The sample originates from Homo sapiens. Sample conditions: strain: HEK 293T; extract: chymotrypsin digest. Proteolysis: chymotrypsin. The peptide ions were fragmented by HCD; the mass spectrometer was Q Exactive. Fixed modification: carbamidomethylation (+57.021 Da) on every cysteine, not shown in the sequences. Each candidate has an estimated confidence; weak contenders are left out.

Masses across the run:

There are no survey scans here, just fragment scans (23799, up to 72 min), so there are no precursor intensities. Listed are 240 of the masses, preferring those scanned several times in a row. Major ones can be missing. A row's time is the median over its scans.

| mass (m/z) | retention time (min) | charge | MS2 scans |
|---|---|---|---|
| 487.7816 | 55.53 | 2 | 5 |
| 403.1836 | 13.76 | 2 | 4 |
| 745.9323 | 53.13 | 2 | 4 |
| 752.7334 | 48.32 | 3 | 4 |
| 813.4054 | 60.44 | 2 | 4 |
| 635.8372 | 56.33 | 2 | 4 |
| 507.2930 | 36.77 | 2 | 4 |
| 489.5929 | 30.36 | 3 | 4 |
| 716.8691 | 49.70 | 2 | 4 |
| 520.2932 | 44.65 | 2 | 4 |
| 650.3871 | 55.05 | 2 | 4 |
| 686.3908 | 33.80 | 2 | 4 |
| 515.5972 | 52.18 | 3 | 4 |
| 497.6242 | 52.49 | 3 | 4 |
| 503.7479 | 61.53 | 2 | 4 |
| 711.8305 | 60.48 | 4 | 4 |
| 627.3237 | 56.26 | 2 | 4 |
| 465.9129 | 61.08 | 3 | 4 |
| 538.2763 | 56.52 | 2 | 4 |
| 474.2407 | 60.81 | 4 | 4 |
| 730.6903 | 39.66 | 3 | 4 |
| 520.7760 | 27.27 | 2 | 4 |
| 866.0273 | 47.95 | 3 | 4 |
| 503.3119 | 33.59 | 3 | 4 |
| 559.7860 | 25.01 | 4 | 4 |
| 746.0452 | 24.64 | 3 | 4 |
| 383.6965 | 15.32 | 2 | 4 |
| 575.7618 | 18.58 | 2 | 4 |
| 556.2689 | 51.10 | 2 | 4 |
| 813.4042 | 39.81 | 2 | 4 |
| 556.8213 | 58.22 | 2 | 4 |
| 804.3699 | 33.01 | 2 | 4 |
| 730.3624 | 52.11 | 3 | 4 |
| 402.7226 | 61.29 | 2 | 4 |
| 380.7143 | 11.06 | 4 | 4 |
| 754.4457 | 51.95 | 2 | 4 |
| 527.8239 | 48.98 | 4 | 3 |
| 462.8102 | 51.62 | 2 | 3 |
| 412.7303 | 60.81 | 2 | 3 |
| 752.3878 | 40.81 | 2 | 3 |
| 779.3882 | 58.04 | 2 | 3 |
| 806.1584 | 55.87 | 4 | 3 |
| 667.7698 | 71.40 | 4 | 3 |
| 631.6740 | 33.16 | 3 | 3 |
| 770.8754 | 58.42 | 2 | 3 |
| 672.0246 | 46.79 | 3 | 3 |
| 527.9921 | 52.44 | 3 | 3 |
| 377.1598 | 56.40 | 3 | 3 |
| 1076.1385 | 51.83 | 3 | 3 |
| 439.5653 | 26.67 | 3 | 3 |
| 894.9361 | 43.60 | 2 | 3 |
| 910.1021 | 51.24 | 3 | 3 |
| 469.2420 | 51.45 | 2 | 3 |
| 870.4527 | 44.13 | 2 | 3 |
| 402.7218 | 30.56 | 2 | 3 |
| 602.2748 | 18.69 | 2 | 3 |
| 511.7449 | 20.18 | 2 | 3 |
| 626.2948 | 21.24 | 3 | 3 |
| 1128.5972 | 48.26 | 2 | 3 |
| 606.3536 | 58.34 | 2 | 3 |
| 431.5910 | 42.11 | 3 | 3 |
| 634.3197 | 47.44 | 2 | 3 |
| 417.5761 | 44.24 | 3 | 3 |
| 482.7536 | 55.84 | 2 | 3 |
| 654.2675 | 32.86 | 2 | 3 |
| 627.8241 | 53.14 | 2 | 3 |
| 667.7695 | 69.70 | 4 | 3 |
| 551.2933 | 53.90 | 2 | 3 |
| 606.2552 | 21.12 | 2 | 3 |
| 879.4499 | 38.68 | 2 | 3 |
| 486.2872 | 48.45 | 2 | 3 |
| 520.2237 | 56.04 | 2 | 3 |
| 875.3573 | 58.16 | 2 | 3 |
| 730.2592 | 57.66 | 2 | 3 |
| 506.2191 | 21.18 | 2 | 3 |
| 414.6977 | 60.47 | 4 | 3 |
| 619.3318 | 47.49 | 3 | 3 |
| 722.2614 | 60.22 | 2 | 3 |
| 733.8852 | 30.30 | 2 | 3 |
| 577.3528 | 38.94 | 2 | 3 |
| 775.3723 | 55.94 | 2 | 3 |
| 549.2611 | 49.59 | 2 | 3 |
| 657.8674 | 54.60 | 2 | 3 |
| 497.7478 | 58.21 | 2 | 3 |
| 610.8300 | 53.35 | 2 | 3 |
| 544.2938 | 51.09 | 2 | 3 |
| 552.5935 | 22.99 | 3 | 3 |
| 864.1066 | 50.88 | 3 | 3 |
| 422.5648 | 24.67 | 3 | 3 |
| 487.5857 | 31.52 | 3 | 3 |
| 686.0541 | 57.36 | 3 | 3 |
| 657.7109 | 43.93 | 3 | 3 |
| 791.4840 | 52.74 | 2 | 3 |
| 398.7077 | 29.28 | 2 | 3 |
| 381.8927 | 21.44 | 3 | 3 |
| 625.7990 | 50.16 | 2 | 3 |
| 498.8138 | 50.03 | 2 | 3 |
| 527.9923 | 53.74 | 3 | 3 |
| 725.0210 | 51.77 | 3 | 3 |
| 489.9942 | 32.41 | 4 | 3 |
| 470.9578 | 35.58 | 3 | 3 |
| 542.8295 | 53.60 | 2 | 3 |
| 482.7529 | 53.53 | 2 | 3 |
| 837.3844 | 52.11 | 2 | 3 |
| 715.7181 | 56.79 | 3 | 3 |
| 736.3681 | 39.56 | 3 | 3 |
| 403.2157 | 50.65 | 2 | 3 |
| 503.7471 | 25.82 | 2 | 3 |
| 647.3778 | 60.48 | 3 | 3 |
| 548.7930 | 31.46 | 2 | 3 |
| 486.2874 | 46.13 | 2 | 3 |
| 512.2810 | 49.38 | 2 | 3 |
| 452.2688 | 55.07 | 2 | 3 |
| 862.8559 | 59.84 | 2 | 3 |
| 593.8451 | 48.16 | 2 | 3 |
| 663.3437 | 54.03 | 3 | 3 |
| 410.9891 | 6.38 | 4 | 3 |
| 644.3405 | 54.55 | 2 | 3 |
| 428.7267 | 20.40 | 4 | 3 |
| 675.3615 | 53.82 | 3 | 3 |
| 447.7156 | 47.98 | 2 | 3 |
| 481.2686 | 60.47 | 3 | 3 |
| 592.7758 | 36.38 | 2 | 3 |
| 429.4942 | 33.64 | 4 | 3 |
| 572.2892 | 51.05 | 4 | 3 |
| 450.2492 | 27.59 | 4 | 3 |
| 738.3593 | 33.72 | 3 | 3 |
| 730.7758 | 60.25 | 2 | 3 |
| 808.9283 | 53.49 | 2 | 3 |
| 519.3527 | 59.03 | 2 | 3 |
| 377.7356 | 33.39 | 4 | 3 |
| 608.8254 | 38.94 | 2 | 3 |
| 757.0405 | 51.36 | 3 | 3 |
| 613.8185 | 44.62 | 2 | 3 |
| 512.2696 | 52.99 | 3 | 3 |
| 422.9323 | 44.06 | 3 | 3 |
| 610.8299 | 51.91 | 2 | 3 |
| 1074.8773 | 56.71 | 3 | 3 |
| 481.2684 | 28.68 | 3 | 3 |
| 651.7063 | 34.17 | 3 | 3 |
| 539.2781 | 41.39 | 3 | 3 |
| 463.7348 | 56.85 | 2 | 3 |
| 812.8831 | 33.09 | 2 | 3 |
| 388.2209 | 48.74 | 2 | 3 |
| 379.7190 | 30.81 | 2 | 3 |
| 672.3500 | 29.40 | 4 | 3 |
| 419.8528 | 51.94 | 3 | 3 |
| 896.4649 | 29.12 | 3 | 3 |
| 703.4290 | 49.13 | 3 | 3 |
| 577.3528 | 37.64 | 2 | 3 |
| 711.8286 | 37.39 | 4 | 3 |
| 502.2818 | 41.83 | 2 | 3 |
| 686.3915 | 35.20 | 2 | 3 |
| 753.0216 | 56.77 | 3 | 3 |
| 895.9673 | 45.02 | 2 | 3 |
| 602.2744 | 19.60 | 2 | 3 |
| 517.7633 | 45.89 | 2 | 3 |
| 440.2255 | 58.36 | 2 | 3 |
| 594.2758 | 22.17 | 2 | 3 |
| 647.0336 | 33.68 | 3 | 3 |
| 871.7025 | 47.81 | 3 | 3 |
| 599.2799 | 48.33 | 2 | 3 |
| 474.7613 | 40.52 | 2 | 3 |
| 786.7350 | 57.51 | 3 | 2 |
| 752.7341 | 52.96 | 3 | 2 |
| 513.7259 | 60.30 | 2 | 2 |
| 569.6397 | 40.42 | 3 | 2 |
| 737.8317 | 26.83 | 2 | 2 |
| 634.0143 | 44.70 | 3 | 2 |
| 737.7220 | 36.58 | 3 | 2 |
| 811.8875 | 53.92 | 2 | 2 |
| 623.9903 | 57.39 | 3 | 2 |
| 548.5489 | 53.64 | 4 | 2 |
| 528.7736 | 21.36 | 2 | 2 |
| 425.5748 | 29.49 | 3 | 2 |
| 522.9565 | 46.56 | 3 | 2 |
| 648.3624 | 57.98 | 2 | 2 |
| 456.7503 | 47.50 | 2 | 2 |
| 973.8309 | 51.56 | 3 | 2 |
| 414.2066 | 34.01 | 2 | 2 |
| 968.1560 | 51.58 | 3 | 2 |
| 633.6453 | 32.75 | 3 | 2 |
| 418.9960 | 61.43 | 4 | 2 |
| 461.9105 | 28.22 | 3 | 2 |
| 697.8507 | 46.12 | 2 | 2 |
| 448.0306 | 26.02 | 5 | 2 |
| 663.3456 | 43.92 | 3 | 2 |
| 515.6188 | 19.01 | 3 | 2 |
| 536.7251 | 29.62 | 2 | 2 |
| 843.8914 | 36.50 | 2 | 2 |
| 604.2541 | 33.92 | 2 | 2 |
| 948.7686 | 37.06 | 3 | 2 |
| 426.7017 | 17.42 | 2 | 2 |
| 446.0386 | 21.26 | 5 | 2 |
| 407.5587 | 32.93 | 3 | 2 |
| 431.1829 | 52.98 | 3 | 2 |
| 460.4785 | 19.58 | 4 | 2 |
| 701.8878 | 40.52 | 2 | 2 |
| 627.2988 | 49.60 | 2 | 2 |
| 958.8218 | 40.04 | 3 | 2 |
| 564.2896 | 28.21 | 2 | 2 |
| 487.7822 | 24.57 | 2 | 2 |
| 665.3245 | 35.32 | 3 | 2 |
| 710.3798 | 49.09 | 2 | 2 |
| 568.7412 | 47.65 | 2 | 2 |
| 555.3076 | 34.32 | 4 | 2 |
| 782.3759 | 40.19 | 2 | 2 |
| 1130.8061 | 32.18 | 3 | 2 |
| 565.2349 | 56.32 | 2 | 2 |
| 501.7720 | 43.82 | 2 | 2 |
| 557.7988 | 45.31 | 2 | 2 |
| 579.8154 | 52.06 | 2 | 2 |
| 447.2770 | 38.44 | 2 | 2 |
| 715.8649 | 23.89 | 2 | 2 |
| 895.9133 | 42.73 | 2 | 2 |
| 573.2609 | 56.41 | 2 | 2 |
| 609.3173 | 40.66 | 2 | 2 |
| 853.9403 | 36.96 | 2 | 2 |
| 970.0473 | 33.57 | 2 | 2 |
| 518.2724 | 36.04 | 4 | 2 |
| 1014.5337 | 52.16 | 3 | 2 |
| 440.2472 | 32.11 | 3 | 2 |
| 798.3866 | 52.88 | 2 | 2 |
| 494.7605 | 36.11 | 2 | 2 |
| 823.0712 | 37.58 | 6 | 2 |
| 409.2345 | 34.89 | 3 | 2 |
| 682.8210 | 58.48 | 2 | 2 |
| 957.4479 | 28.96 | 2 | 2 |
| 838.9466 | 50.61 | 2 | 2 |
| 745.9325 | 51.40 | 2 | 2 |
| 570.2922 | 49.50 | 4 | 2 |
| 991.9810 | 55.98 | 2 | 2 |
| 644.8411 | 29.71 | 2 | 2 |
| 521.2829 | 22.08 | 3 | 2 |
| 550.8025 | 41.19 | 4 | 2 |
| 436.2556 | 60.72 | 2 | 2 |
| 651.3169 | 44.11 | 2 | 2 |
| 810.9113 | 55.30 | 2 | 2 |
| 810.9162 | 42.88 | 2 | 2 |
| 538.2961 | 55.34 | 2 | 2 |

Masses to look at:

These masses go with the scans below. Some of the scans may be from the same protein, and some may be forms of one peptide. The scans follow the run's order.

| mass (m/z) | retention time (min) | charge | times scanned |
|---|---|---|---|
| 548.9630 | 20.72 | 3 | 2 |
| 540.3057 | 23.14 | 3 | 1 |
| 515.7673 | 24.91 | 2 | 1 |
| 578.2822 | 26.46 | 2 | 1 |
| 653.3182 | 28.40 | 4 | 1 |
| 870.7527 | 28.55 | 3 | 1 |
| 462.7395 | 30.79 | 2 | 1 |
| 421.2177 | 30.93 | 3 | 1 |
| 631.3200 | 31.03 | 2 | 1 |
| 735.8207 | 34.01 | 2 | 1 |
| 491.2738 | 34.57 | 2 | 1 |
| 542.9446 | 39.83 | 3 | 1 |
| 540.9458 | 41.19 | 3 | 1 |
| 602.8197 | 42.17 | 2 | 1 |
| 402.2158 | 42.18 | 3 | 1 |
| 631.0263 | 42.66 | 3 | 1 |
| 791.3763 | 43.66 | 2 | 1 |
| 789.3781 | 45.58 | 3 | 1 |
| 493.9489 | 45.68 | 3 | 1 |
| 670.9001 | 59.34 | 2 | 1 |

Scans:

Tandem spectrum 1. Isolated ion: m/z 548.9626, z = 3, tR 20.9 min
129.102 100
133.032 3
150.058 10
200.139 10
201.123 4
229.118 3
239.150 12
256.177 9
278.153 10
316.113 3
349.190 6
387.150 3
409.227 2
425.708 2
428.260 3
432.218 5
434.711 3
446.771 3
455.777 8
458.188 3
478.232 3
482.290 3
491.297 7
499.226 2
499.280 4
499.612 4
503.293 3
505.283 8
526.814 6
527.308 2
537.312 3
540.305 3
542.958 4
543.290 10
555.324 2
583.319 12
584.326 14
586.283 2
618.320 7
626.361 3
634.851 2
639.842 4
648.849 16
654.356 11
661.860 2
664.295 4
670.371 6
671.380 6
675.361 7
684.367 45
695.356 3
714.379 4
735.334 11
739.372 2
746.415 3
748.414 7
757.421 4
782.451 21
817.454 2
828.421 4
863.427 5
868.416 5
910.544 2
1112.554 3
Plausible peptides:
1. VRPTEAKKAADEAKM: secure
Fragment assignments: y(1) = 150.058, AK internal = 200.139, b(2)-NH3 = 239.150, b(2) = 256.177, y(2) = 278.153, ADE internal = 316.113, y(3) = 349.190, AADE internal = 387.150, y(8)++ = 432.218, b(8)-H2O++ = 446.771, b(8)++ = 455.777, y(4) = 478.232, b(9)-H2O++ = 482.290, b(9)++ = 491.297, b(10)++ = 526.814, p-H2O+++ = 542.958, p-NH3+++ = 543.290, a(5) = 555.324, b(5) = 583.319, b(11)++ = 584.326, a(6) = 626.361, b(12)-H2O++ = 639.842, b(12)++ = 648.849, b(6) = 654.356, y(6) = 664.295, b(13)-H2O++ = 675.361, b(13)++ = 684.367, y(13)++ = 695.356, y(7) = 735.334, b(14)++ = 748.414, b(7) = 782.451, y(8) = 863.427, b(8) = 910.544

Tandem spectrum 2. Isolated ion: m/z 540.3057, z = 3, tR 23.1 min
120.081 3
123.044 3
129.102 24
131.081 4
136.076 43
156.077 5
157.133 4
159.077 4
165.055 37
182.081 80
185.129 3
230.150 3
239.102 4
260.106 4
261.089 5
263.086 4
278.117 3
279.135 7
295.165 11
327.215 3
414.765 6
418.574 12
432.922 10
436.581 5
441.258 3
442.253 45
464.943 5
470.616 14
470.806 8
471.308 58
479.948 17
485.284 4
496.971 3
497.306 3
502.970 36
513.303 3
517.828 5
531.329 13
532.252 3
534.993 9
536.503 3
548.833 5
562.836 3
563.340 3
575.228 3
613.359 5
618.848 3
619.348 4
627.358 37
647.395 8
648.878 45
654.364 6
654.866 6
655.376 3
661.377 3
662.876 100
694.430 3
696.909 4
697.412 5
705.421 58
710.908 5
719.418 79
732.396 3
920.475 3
Plausible peptides:
1. RAKEKRQQVEALY: secure
Fragment assignments: imm(Y) = 136.076, AL-CO internal = 157.133, y(1) = 182.081, AL internal = 185.129, y(2) = 295.165, b(4) = 485.284, b(8)++ = 513.303, b(9)++ = 562.836, b(9)++ isotope = 563.340, b(10)-NH3++ = 618.848, b(10)-NH3++ isotope = 619.348, b(10)++ = 627.358, b(11)-NH3++ = 654.364, b(11)-NH3++ isotope = 654.866, b(11)++ = 662.876, b(12)-NH3++ = 710.908, b(12)++ = 719.418

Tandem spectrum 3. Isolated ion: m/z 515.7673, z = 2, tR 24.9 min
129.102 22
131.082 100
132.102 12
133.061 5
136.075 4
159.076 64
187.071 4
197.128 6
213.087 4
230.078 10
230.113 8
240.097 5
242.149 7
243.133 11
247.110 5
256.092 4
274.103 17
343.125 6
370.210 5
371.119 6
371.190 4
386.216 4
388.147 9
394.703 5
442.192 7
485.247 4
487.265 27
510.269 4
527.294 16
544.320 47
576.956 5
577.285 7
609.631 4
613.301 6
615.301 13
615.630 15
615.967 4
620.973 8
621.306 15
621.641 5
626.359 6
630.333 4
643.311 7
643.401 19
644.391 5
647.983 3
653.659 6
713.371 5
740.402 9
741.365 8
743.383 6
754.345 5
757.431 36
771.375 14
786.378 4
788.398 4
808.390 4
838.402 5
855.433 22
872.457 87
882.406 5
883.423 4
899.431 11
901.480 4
Plausible peptides:
1. SADNVRQQL: secure
Fragment assignments: a(2) = 131.082, y(1) = 132.102, b(2) = 159.076, AD internal = 187.071, DN internal = 230.078, y(2)-H2O = 242.149, y(2)-NH3 = 243.133, b(3)-H2O = 256.092, b(3) = 274.103, y(3)-H2O = 370.210, b(4)-NH3 = 371.119, y(3)-NH3 = 371.190, b(4) = 388.147, DNVR internal = 485.247, y(4)-NH3 = 527.294, y(4) = 544.320, y(5)-NH3 = 626.359, b(6) = 643.311, y(6)-NH3 = 740.402, a(7) = 743.383, b(7)-NH3 = 754.345, y(6) = 757.431, b(7) = 771.375, y(7)-NH3 = 855.433, y(7) = 872.457, b(8)-NH3 = 882.406, b(8) = 899.431

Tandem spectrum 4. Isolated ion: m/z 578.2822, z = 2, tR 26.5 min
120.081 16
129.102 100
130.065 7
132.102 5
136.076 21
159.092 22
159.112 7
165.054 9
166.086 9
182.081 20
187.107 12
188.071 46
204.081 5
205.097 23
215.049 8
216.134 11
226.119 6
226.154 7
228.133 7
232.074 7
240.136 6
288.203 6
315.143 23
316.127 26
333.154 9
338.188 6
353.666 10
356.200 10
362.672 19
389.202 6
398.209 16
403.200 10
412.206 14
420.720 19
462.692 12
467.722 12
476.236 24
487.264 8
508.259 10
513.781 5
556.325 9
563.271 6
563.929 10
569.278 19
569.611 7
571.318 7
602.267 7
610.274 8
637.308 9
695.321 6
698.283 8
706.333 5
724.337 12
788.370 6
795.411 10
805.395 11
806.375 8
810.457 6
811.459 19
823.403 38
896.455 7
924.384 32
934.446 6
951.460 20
Plausible peptides:
1. KQNHESVQW: probable
Fragment assignments: imm(W) = 159.092, y(1) = 205.097, b(2)-NH3 = 240.136, y(2)-H2O = 315.143, y(2)-NH3 = 316.127, y(2) = 333.154, b(6)-H2O++ = 353.666, b(6)++ = 362.672, b(7)-H2O++ = 403.200, b(7)++ = 412.206, b(8)-NH3++ = 467.722, b(8)++ = 476.236, b(4) = 508.259, p-H2O++ = 569.278, b(5) = 637.308, b(6)-H2O = 706.333, b(6) = 724.337, a(7) = 795.411, b(7)-H2O = 805.395, b(7)-NH3 = 806.375, b(7) = 823.403, b(8)-NH3 = 934.446, b(8) = 951.460

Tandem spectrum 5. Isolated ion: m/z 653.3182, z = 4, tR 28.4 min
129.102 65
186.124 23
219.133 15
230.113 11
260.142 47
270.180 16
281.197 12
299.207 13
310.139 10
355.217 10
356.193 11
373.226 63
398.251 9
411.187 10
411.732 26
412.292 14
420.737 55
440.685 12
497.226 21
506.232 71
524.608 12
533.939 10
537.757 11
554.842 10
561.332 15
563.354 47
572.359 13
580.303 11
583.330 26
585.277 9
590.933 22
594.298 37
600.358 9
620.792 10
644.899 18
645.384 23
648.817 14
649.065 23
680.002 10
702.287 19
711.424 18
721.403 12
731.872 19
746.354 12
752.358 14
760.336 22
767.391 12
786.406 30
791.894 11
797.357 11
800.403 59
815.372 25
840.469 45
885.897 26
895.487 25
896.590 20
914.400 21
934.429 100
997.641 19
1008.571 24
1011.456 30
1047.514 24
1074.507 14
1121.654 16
Plausible peptides:
1. RLQGQKEPGDQGPAHPPGADMSHSL: probable
Fragment assignments: y(2) = 219.133, y(3) = 356.193, b(3) = 398.251, b(7)-H2O++ = 411.732, b(7)++ = 420.737, y(10)-H2O++ = 497.226, y(10)++ = 506.232, b(15)+++ = 533.939, b(5) = 583.330, y(18)+++ = 590.933, p-H2O++++ = 648.817, p-NH3++++ = 649.065, b(6) = 711.424, b(14)++ = 731.872, b(22)+++ = 752.358, y(7) = 760.336, b(15)-NH3++ = 791.894, b(15)++ = 800.403, b(7) = 840.469, y(18)++ = 885.897, y(9) = 914.400, y(10) = 1011.456

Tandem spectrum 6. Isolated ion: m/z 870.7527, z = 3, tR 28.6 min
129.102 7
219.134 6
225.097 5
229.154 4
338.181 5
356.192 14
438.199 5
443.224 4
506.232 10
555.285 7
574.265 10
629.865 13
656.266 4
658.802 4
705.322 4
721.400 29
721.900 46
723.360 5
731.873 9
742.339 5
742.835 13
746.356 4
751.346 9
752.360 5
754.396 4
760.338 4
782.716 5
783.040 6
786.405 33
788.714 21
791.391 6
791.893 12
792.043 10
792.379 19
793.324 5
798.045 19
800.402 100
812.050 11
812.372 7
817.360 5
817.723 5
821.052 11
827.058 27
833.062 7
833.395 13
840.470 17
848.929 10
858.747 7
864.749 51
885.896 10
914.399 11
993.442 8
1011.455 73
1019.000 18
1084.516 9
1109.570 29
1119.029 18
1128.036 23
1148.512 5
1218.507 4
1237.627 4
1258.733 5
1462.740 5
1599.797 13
Same neutral mass as scan 5, in a different charge state and at about the same time. The peaks in common include that scan's b(14)++, b(15)++, y(2), y(3), y(9), y(10), y(10)++ and y(18)++.
Plausible peptides:
1. RLQGQKEPGDQGPAHPPGADMSHSL: secure
Fragment assignments: y(2) = 219.134, SH internal = 225.097, y(3)-H2O = 338.181, y(3) = 356.192, PPGAD internal = 438.199, y(4) = 443.224, y(10)++ = 506.232, b(10)++ = 555.285, y(5) = 574.265, y(13)++ = 658.802, b(14)-NH3++ = 723.360, b(14)++ = 731.873, y(15)-H2O++ = 742.339, y(15)-NH3++ = 742.835, y(15)++ = 751.346, b(15)-H2O++ = 791.391, b(15)-NH3++ = 791.893, b(15)++ = 800.402, b(7) = 840.470, b(16)++ = 848.929, p-H2O+++ = 864.749, y(18)++ = 885.896, y(9) = 914.399, y(10)-H2O = 993.442, y(10) = 1011.455, b(20)++ = 1019.000, b(21)++ = 1084.516, b(10) = 1109.570, b(22)-H2O++ = 1119.029, b(22)++ = 1128.036, y(11) = 1148.512, b(11) = 1237.627, b(14) = 1462.740, b(15) = 1599.797

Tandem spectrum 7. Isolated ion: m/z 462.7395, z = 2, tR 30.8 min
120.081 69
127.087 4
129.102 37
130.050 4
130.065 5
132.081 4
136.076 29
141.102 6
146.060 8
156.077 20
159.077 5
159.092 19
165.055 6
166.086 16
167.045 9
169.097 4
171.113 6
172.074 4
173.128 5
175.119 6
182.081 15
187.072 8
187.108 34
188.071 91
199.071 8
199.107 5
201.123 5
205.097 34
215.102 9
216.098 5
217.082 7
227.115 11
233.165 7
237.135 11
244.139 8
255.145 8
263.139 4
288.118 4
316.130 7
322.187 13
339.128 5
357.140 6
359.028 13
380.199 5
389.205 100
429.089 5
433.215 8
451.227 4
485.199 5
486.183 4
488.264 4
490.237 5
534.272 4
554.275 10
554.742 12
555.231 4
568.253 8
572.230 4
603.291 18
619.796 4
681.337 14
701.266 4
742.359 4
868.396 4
Plausible peptides:
1. SRIMDRF: secure
Fragment assignments: imm(F) = 120.081, y(1) = 166.086, b(2)-NH3 = 227.115, b(2) = 244.139, y(2) = 322.187, b(6)++ = 380.199, b(4) = 488.264, y(4) = 568.253, b(5) = 603.291, y(5) = 681.337, b(6)-NH3 = 742.359

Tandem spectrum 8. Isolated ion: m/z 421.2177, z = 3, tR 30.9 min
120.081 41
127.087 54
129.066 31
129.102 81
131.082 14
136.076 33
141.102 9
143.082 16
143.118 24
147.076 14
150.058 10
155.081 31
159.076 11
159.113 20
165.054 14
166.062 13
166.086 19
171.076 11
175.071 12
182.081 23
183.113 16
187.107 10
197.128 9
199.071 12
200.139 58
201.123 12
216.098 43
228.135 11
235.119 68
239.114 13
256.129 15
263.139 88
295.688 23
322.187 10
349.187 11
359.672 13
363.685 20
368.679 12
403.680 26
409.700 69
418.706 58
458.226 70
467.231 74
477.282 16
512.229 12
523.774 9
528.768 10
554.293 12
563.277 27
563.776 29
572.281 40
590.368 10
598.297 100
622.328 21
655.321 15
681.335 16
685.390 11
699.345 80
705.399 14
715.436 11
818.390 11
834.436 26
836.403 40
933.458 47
Plausible peptides:
1. TNLPHTPRYY: secure
Fragment assignments: imm(Y) = 136.076, y(1) = 182.081, b(2)-NH3 = 199.071, NL-CO internal = 200.139, b(2) = 216.098, NL internal = 228.135, PH internal = 235.119, HT internal = 239.114, y(6)-H2O++ = 409.700, y(6)++ = 418.706, y(7)-H2O++ = 458.226, y(7)++ = 467.231, y(8)++ = 523.774, y(9)-NH3++ = 572.281, y(4) = 598.297, y(5)-H2O = 681.335, y(5) = 699.345, y(6)-H2O = 818.390, y(6) = 836.403, y(7) = 933.458

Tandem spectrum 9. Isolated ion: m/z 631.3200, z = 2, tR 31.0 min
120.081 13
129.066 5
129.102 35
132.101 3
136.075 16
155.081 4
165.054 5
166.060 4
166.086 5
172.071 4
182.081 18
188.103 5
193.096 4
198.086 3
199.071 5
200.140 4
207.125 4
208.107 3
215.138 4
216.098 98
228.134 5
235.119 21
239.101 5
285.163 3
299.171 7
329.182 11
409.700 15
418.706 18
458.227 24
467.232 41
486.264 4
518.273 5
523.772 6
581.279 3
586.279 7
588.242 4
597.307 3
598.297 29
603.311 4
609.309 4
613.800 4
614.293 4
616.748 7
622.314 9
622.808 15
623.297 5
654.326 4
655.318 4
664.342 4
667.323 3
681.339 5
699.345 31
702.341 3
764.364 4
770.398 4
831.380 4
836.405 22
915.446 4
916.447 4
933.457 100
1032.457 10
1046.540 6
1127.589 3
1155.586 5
Same neutral mass as scan 8, in a different charge state and at about the same time. Recurring here: that scan's y(1), y(4), y(5), y(6), y(6)++, y(7), y(7)++ and y(8)++.
Plausible peptides:
1. TNLPHTPRYY: secure
Fragment assignments: imm(Y) = 136.075, y(1) = 182.081, a(2) = 188.103, b(2)-H2O = 198.086, b(2)-NH3 = 199.071, NL-CO internal = 200.140, PH-CO internal = 207.125, b(2) = 216.098, NL internal = 228.134, PH internal = 235.119, b(3) = 329.182, y(6)-H2O++ = 409.700, y(6)++ = 418.706, y(7)-H2O++ = 458.227, y(7)++ = 467.232, TPRY internal = 518.273, y(8)++ = 523.772, y(4) = 598.297, p-H2O++ = 622.314, p-NH3++ = 622.808, b(6) = 664.342, y(5)-H2O = 681.339, y(5) = 699.345, y(6) = 836.405, y(7)-H2O = 915.446, y(7)-H2O isotope = 916.447, y(7) = 933.457, y(8) = 1046.540

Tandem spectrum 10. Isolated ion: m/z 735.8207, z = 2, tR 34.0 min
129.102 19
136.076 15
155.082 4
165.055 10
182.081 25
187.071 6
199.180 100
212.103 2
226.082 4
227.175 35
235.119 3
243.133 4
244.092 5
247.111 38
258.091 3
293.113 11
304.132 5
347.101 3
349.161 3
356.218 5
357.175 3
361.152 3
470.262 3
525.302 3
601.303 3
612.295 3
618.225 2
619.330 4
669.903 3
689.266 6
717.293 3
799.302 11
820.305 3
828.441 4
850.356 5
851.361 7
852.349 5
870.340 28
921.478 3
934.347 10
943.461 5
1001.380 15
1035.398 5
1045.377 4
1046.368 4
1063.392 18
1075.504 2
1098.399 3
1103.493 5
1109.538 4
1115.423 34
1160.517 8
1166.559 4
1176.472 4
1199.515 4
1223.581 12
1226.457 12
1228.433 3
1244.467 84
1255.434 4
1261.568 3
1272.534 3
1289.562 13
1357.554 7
Plausible peptides:
1. LIENMARDCGEY: secure
Fragment assignments: imm(Y) = 136.076, y(1) = 182.081, GE internal = 187.071, a(2) = 199.180, EN-H2O internal = 226.082, b(2) = 227.175, IE internal = 243.133, EN internal = 244.092, y(2)-H2O = 293.113, CGE internal = 347.101, b(3) = 356.218, IEN internal = 357.175, b(4) = 470.262, b(5) = 601.303, y(6) = 799.302, b(7) = 828.441, y(7) = 870.340, b(8) = 943.461, y(8) = 1001.380, a(9) = 1075.504, y(9)-NH3 = 1098.399, b(9) = 1103.493, y(9) = 1115.423, b(10) = 1160.517, y(10)-H2O = 1226.457, y(10) = 1244.467, a(11) = 1261.568, b(11)-NH3 = 1272.534, b(11) = 1289.562, y(11) = 1357.554

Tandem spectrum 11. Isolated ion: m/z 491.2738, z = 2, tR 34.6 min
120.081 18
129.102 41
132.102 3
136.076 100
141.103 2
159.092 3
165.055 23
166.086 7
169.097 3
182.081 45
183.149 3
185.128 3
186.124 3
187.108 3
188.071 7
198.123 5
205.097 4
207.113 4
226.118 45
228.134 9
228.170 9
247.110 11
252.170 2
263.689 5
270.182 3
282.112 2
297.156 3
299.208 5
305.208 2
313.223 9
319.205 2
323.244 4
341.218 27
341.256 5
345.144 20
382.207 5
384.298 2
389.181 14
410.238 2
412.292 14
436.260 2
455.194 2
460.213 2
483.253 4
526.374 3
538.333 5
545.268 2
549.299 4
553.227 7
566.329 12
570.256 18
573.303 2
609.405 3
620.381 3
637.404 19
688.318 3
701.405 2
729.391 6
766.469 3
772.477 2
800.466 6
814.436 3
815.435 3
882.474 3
Plausible peptides:
1. VKIAPQYY: secure
Fragment assignments: imm(Y) = 136.076, AP-CO internal = 141.103, AP internal = 169.097, y(1) = 182.081, IA internal = 185.128, PQ-CO internal = 198.123, PQ internal = 226.118, b(2) = 228.170, APQ internal = 297.156, KIA internal = 313.223, b(6)++ = 319.205, b(3)-H2O = 323.244, b(3) = 341.256, y(2) = 345.144, a(4) = 384.298, PQY internal = 389.181, IAPQ internal = 410.238, b(4) = 412.292, y(3)-H2O = 455.194, y(4)-NH3 = 553.227, y(4) = 570.256, a(6) = 609.405, b(6)-NH3 = 620.381, b(6) = 637.404, b(7) = 800.466, y(7) = 882.474

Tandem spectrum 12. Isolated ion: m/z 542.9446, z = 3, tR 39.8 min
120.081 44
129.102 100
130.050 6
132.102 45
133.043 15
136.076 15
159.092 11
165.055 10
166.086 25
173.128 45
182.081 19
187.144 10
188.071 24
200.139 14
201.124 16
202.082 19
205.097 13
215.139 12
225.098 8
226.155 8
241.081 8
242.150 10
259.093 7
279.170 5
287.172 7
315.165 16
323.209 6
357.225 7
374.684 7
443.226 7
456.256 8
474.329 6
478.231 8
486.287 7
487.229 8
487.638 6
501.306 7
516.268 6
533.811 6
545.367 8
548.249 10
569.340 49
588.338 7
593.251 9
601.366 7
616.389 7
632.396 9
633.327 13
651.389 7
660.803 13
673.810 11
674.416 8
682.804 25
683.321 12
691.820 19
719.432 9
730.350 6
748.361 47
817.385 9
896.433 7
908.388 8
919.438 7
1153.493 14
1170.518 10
Plausible peptides:
1. SIRFEDCSSAKTIL: secure
Fragment assignments: imm(F) = 120.081, y(1) = 132.102, imm(C(cam)) = 133.043, a(2) = 173.128, b(2) = 201.124, SAK internal = 287.172, b(3) = 357.225, b(6)++ = 374.684, y(4) = 474.329, b(4)-H2O = 486.287, y(5) = 545.367, RFED internal = 548.249, y(6) = 632.396, b(5) = 633.327, b(12)++ = 691.820, y(7) = 719.432, b(6)-H2O = 730.350, b(6) = 748.361, b(7) = 908.388, b(10) = 1153.493

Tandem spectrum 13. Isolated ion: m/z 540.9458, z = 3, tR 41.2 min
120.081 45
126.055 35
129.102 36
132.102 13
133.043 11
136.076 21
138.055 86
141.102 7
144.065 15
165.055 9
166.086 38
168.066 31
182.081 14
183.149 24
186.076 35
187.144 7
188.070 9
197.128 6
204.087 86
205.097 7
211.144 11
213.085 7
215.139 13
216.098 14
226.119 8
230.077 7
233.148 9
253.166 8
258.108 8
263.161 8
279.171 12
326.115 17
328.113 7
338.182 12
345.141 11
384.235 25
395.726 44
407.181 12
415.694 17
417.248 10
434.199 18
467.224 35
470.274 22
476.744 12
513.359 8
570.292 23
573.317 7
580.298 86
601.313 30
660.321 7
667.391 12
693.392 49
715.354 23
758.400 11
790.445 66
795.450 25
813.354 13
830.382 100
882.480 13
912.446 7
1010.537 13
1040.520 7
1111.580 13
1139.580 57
Plausible peptides:
1. LREAMNDPLLERY as its M+1 isotope: secure
Fragment assignments: imm(Y) = 136.076, y(1) = 182.081, b(2)-NH3 = 253.166, y(2) = 338.182, y(6)++ = 395.726, b(7)-NH3++ = 407.181, b(7)++ = 415.694, y(3) = 467.224, b(4) = 470.274, a(5) = 573.317, b(5) = 601.313, y(5) = 693.392, b(6) = 715.354, y(6) = 790.445, b(7)-NH3 = 813.354, b(7) = 830.382, b(9) = 1040.520

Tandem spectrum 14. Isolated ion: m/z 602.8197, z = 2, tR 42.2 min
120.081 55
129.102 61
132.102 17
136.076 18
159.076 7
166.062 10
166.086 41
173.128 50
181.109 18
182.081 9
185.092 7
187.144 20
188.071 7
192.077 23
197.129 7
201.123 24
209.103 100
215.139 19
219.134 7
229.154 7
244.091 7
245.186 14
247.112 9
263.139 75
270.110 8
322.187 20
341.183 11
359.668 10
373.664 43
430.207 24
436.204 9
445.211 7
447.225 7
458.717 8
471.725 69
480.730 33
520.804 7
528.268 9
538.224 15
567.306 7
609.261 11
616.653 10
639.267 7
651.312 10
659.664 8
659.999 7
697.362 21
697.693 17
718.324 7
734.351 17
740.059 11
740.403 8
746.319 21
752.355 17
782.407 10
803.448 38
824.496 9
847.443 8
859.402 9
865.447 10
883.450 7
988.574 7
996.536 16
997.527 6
Plausible peptides:
1. AHIDGDHLTLL: secure
Fragment assignments: y(1) = 132.102, a(2) = 181.109, b(2) = 209.103, y(2) = 245.186, b(3) = 322.187, b(7)++ = 373.664, b(8)++ = 430.207, b(9)-H2O++ = 471.725, b(9)++ = 480.730, b(10)-H2O++ = 528.268, y(10)++ = 567.306, b(6) = 609.261, a(7) = 718.324, b(7) = 746.319, b(8) = 859.402, y(8)-H2O = 865.447, y(8) = 883.450, y(9) = 996.536

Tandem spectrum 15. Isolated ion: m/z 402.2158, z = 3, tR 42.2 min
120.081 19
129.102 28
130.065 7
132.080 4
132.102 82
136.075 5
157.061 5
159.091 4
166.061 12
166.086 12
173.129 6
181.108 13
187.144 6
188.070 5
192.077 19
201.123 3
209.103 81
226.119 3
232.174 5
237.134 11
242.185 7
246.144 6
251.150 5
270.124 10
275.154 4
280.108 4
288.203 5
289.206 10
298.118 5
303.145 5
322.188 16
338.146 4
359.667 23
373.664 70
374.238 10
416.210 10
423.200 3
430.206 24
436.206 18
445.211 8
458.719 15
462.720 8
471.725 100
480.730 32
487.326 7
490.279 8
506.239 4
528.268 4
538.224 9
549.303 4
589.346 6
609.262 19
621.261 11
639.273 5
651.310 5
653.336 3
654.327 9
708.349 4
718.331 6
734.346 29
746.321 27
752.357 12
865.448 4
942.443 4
The same neutral mass as scan 14, in a different charge state and at about the same time. The peaks in common include scan 14's b(2), b(3), b(6), b(7), b(7)++, b(8)++, b(9)++ and y(1).
Plausible peptides:
1. AHIDGDHLTLL: secure
Fragment assignments: y(1) = 132.102, a(2) = 181.108, b(2) = 209.103, HI internal = 251.150, b(3) = 322.188, b(7)++ = 373.664, HIDG internal = 423.200, b(8)++ = 430.206, b(9)-H2O++ = 471.725, b(9)++ = 480.730, b(10)-H2O++ = 528.268, b(6) = 609.262, a(7) = 718.331, b(7) = 746.321, y(8)-H2O = 865.448, b(9)-H2O = 942.443

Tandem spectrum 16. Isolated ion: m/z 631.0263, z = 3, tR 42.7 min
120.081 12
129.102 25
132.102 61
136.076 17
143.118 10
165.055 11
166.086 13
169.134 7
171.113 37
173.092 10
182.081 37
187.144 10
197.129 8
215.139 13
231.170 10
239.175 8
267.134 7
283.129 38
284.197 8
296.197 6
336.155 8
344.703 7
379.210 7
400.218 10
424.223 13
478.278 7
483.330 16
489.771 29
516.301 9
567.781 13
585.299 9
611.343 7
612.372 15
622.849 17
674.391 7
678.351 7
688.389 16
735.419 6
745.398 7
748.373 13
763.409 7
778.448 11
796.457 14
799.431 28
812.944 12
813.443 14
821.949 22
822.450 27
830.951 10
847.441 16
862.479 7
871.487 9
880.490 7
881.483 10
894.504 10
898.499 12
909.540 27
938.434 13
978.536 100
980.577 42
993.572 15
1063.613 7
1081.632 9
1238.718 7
Plausible peptides:
1. LTVKDNQVVQLHPSTVL: secure
Fragment assignments: y(1) = 132.102, a(2) = 187.144, b(2)-H2O = 197.129, b(2) = 215.139, y(2) = 231.170, b(3)-H2O = 296.197, QLH internal = 379.210, b(7)++ = 400.218, VQLH internal = 478.278, y(5) = 516.301, b(11)-NH3++ = 611.343, b(12)++ = 688.389, b(7) = 799.431, b(15)-H2O++ = 821.949, b(15)-H2O++ isotope = 822.450, b(15)++ = 830.951, b(16)-H2O++ = 871.487, b(16)++ = 880.490, y(8) = 894.504, b(8) = 898.499, y(9) = 993.572, b(11) = 1238.718

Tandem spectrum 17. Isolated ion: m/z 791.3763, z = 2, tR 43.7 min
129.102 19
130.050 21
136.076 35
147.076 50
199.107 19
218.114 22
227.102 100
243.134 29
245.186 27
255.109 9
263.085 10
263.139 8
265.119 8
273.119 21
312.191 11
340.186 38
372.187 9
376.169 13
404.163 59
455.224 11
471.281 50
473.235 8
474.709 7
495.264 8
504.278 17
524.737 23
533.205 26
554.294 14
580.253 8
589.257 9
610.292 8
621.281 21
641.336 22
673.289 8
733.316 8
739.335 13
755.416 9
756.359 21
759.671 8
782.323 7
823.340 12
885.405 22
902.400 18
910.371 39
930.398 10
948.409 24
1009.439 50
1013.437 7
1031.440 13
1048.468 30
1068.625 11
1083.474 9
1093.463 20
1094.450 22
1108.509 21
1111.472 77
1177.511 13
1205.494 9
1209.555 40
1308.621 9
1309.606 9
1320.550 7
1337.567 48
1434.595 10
Plausible peptides:
1. KTEMQDNTYPEIL: probable
Fragment assignments: imm(Y) = 136.076, y(2) = 245.186, PEI internal = 340.186, y(4) = 471.281, b(8)++ = 474.709, b(6) = 733.316, b(8)-H2O = 930.398, b(8) = 948.409, a(9) = 1083.474, b(9)-H2O = 1093.463, b(9)-NH3 = 1094.450, b(9) = 1111.472, b(11)-NH3 = 1320.550, b(11) = 1337.567

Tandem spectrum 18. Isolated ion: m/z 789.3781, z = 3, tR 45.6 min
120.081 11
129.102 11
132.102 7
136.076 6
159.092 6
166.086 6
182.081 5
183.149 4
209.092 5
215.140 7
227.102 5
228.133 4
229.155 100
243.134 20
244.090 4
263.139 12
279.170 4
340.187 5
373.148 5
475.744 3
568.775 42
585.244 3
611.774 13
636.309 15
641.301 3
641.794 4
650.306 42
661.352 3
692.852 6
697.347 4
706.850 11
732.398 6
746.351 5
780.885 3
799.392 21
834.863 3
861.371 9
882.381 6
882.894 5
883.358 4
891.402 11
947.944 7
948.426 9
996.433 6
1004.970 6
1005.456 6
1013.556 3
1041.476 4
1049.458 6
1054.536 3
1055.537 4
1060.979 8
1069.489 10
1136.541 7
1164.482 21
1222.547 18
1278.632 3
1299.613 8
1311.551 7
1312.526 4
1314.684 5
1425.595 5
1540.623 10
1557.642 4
Plausible peptides:
1. MIRESEDSTDFNDKILNEPL: secure
Fragment assignments: imm(F) = 120.081, y(1) = 132.102, y(2) = 229.155, y(3)-H2O = 340.187, b(6) = 746.351, b(14)++ = 834.863, b(7) = 861.371, b(15)-NH3++ = 882.894, b(15)++ = 891.402, b(16)++ = 947.944, b(17)++ = 1004.970, b(9) = 1049.458, b(18)-NH3++ = 1060.979, b(18)++ = 1069.489, b(10) = 1164.482, b(11) = 1311.551, b(12) = 1425.595, b(13) = 1540.623

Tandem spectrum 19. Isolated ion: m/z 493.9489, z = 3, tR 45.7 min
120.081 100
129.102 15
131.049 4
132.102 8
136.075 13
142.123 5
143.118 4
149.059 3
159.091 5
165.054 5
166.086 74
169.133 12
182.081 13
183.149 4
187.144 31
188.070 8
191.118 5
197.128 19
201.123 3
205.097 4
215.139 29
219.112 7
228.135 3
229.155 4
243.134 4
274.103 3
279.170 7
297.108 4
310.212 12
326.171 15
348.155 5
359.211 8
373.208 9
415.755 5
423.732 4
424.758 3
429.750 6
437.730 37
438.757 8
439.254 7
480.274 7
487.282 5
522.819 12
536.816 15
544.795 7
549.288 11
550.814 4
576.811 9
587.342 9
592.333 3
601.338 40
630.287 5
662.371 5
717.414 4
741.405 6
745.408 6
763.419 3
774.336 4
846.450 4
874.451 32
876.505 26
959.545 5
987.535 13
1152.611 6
Plausible peptides:
1. LTIPGRTHPVEIF: secure
Fragment assignments: imm(F) = 120.081, y(1) = 166.086, a(2) = 187.144, b(2)-H2O = 197.128, b(2) = 215.139, EI internal = 243.134, y(2) = 279.170, b(3)-H2O = 310.212, PVE internal = 326.171, b(8)-H2O++ = 429.750, b(8)++ = 438.757, PVEI internal = 439.254, b(9)++ = 487.282, b(10)++ = 536.816, PGRTH internal = 549.288, y(10)++ = 576.811, b(11)-H2O++ = 592.333, b(11)++ = 601.338, b(8) = 876.505, y(10) = 1152.611

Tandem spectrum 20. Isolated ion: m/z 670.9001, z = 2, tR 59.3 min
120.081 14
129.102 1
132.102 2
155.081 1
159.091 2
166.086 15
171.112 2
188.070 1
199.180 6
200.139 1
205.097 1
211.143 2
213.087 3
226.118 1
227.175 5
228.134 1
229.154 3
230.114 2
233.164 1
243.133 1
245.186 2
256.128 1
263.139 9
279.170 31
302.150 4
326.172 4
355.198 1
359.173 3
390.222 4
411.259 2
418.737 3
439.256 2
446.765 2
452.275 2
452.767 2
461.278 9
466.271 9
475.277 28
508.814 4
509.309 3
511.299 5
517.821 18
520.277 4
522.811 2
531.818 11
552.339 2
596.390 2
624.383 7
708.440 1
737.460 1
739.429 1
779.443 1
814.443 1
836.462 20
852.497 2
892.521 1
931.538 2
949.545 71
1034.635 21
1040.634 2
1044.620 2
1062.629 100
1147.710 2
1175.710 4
Plausible peptides:
1. GPTVRLPDLIIF: secure
Fragment assignments: imm(F) = 120.081, b(2) = 155.081, y(1) = 166.086, LI-CO internal = 199.180, LP internal = 211.143, PD internal = 213.087, LI internal = 227.175, a(3) = 228.134, b(3) = 256.128, y(2) = 279.170, LPD internal = 326.172, b(4) = 355.198, b(8)++ = 418.737, LPDL internal = 439.256, b(9)-H2O++ = 466.271, b(9)++ = 475.277, b(5) = 511.299, b(10)-H2O++ = 522.811, b(10)++ = 531.818, PDLII internal = 552.339, a(6) = 596.390, b(6) = 624.383, b(8) = 836.462, b(9)-H2O = 931.538, b(9) = 949.545, a(10) = 1034.635, b(10)-H2O = 1044.620, b(10) = 1062.629, b(11) = 1175.710

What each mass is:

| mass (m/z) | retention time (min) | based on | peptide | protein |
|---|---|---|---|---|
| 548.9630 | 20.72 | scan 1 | VRPTEAKKAADEAKM | DHX15 |
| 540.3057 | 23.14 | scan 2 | RAKEKRQQVEALY | MRPS2 |
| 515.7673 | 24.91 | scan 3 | SADNVRQQL | DHX15 |
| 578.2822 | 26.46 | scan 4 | KQNHESVQW | DHX15 |
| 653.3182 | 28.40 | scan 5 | RLQGQKEPGDQGPAHPPGADMSHSL | MRPS2 |
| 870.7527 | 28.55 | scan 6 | RLQGQKEPGDQGPAHPPGADMSHSL | MRPS2 |
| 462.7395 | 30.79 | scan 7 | SRIMDRF | DHX15 |
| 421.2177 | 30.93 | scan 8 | TNLPHTPRYY | DHX15 |
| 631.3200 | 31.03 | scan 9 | TNLPHTPRYY | DHX15 |
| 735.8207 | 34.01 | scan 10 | LIENMARDCGEY | MRPS2 |
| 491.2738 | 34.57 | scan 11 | VKIAPQYY | DHX15 |
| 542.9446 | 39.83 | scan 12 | SIRFEDCSSAKTIL | DHX15 |
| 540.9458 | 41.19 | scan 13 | LREAMNDPLLERY as its M+1 isotope | DHX15 |
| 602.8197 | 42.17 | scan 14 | AHIDGDHLTLL | DHX15 |
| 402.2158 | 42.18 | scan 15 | AHIDGDHLTLL | DHX15 |
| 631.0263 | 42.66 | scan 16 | LTVKDNQVVQLHPSTVL | DHX15 |
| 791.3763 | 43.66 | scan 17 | KTEMQDNTYPEIL | DHX15 |
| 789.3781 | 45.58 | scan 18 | MIRESEDSTDFNDKILNEPL | MRPS2 |
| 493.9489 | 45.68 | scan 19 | LTIPGRTHPVEIF | DHX15 |
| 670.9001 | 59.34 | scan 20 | GPTVRLPDLIIF | MRPS2 |

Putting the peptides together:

- Scans 1, 3, 4, 7, 8, 9, 11, 12, 13, 14, 15, 16, 17 and 19: 12 peptides of ATP-dependent RNA helicase DHX15 (DHX15, O43143). These scans cover residues 119-128, 220-233, 242-254, 310-322, 491-503, 601-615, 618-628, 635-643, 656-671, 711-727 and 759-766 of its 795 residues.
- Scans 2, 5, 6, 10, 18 and 20: 5 peptides of Small ribosomal subunit protein uS2m (MRPS2, Q9Y399). These scans cover residues 48-67, 154-165, 184-195 and 259-296 of its 296 residues.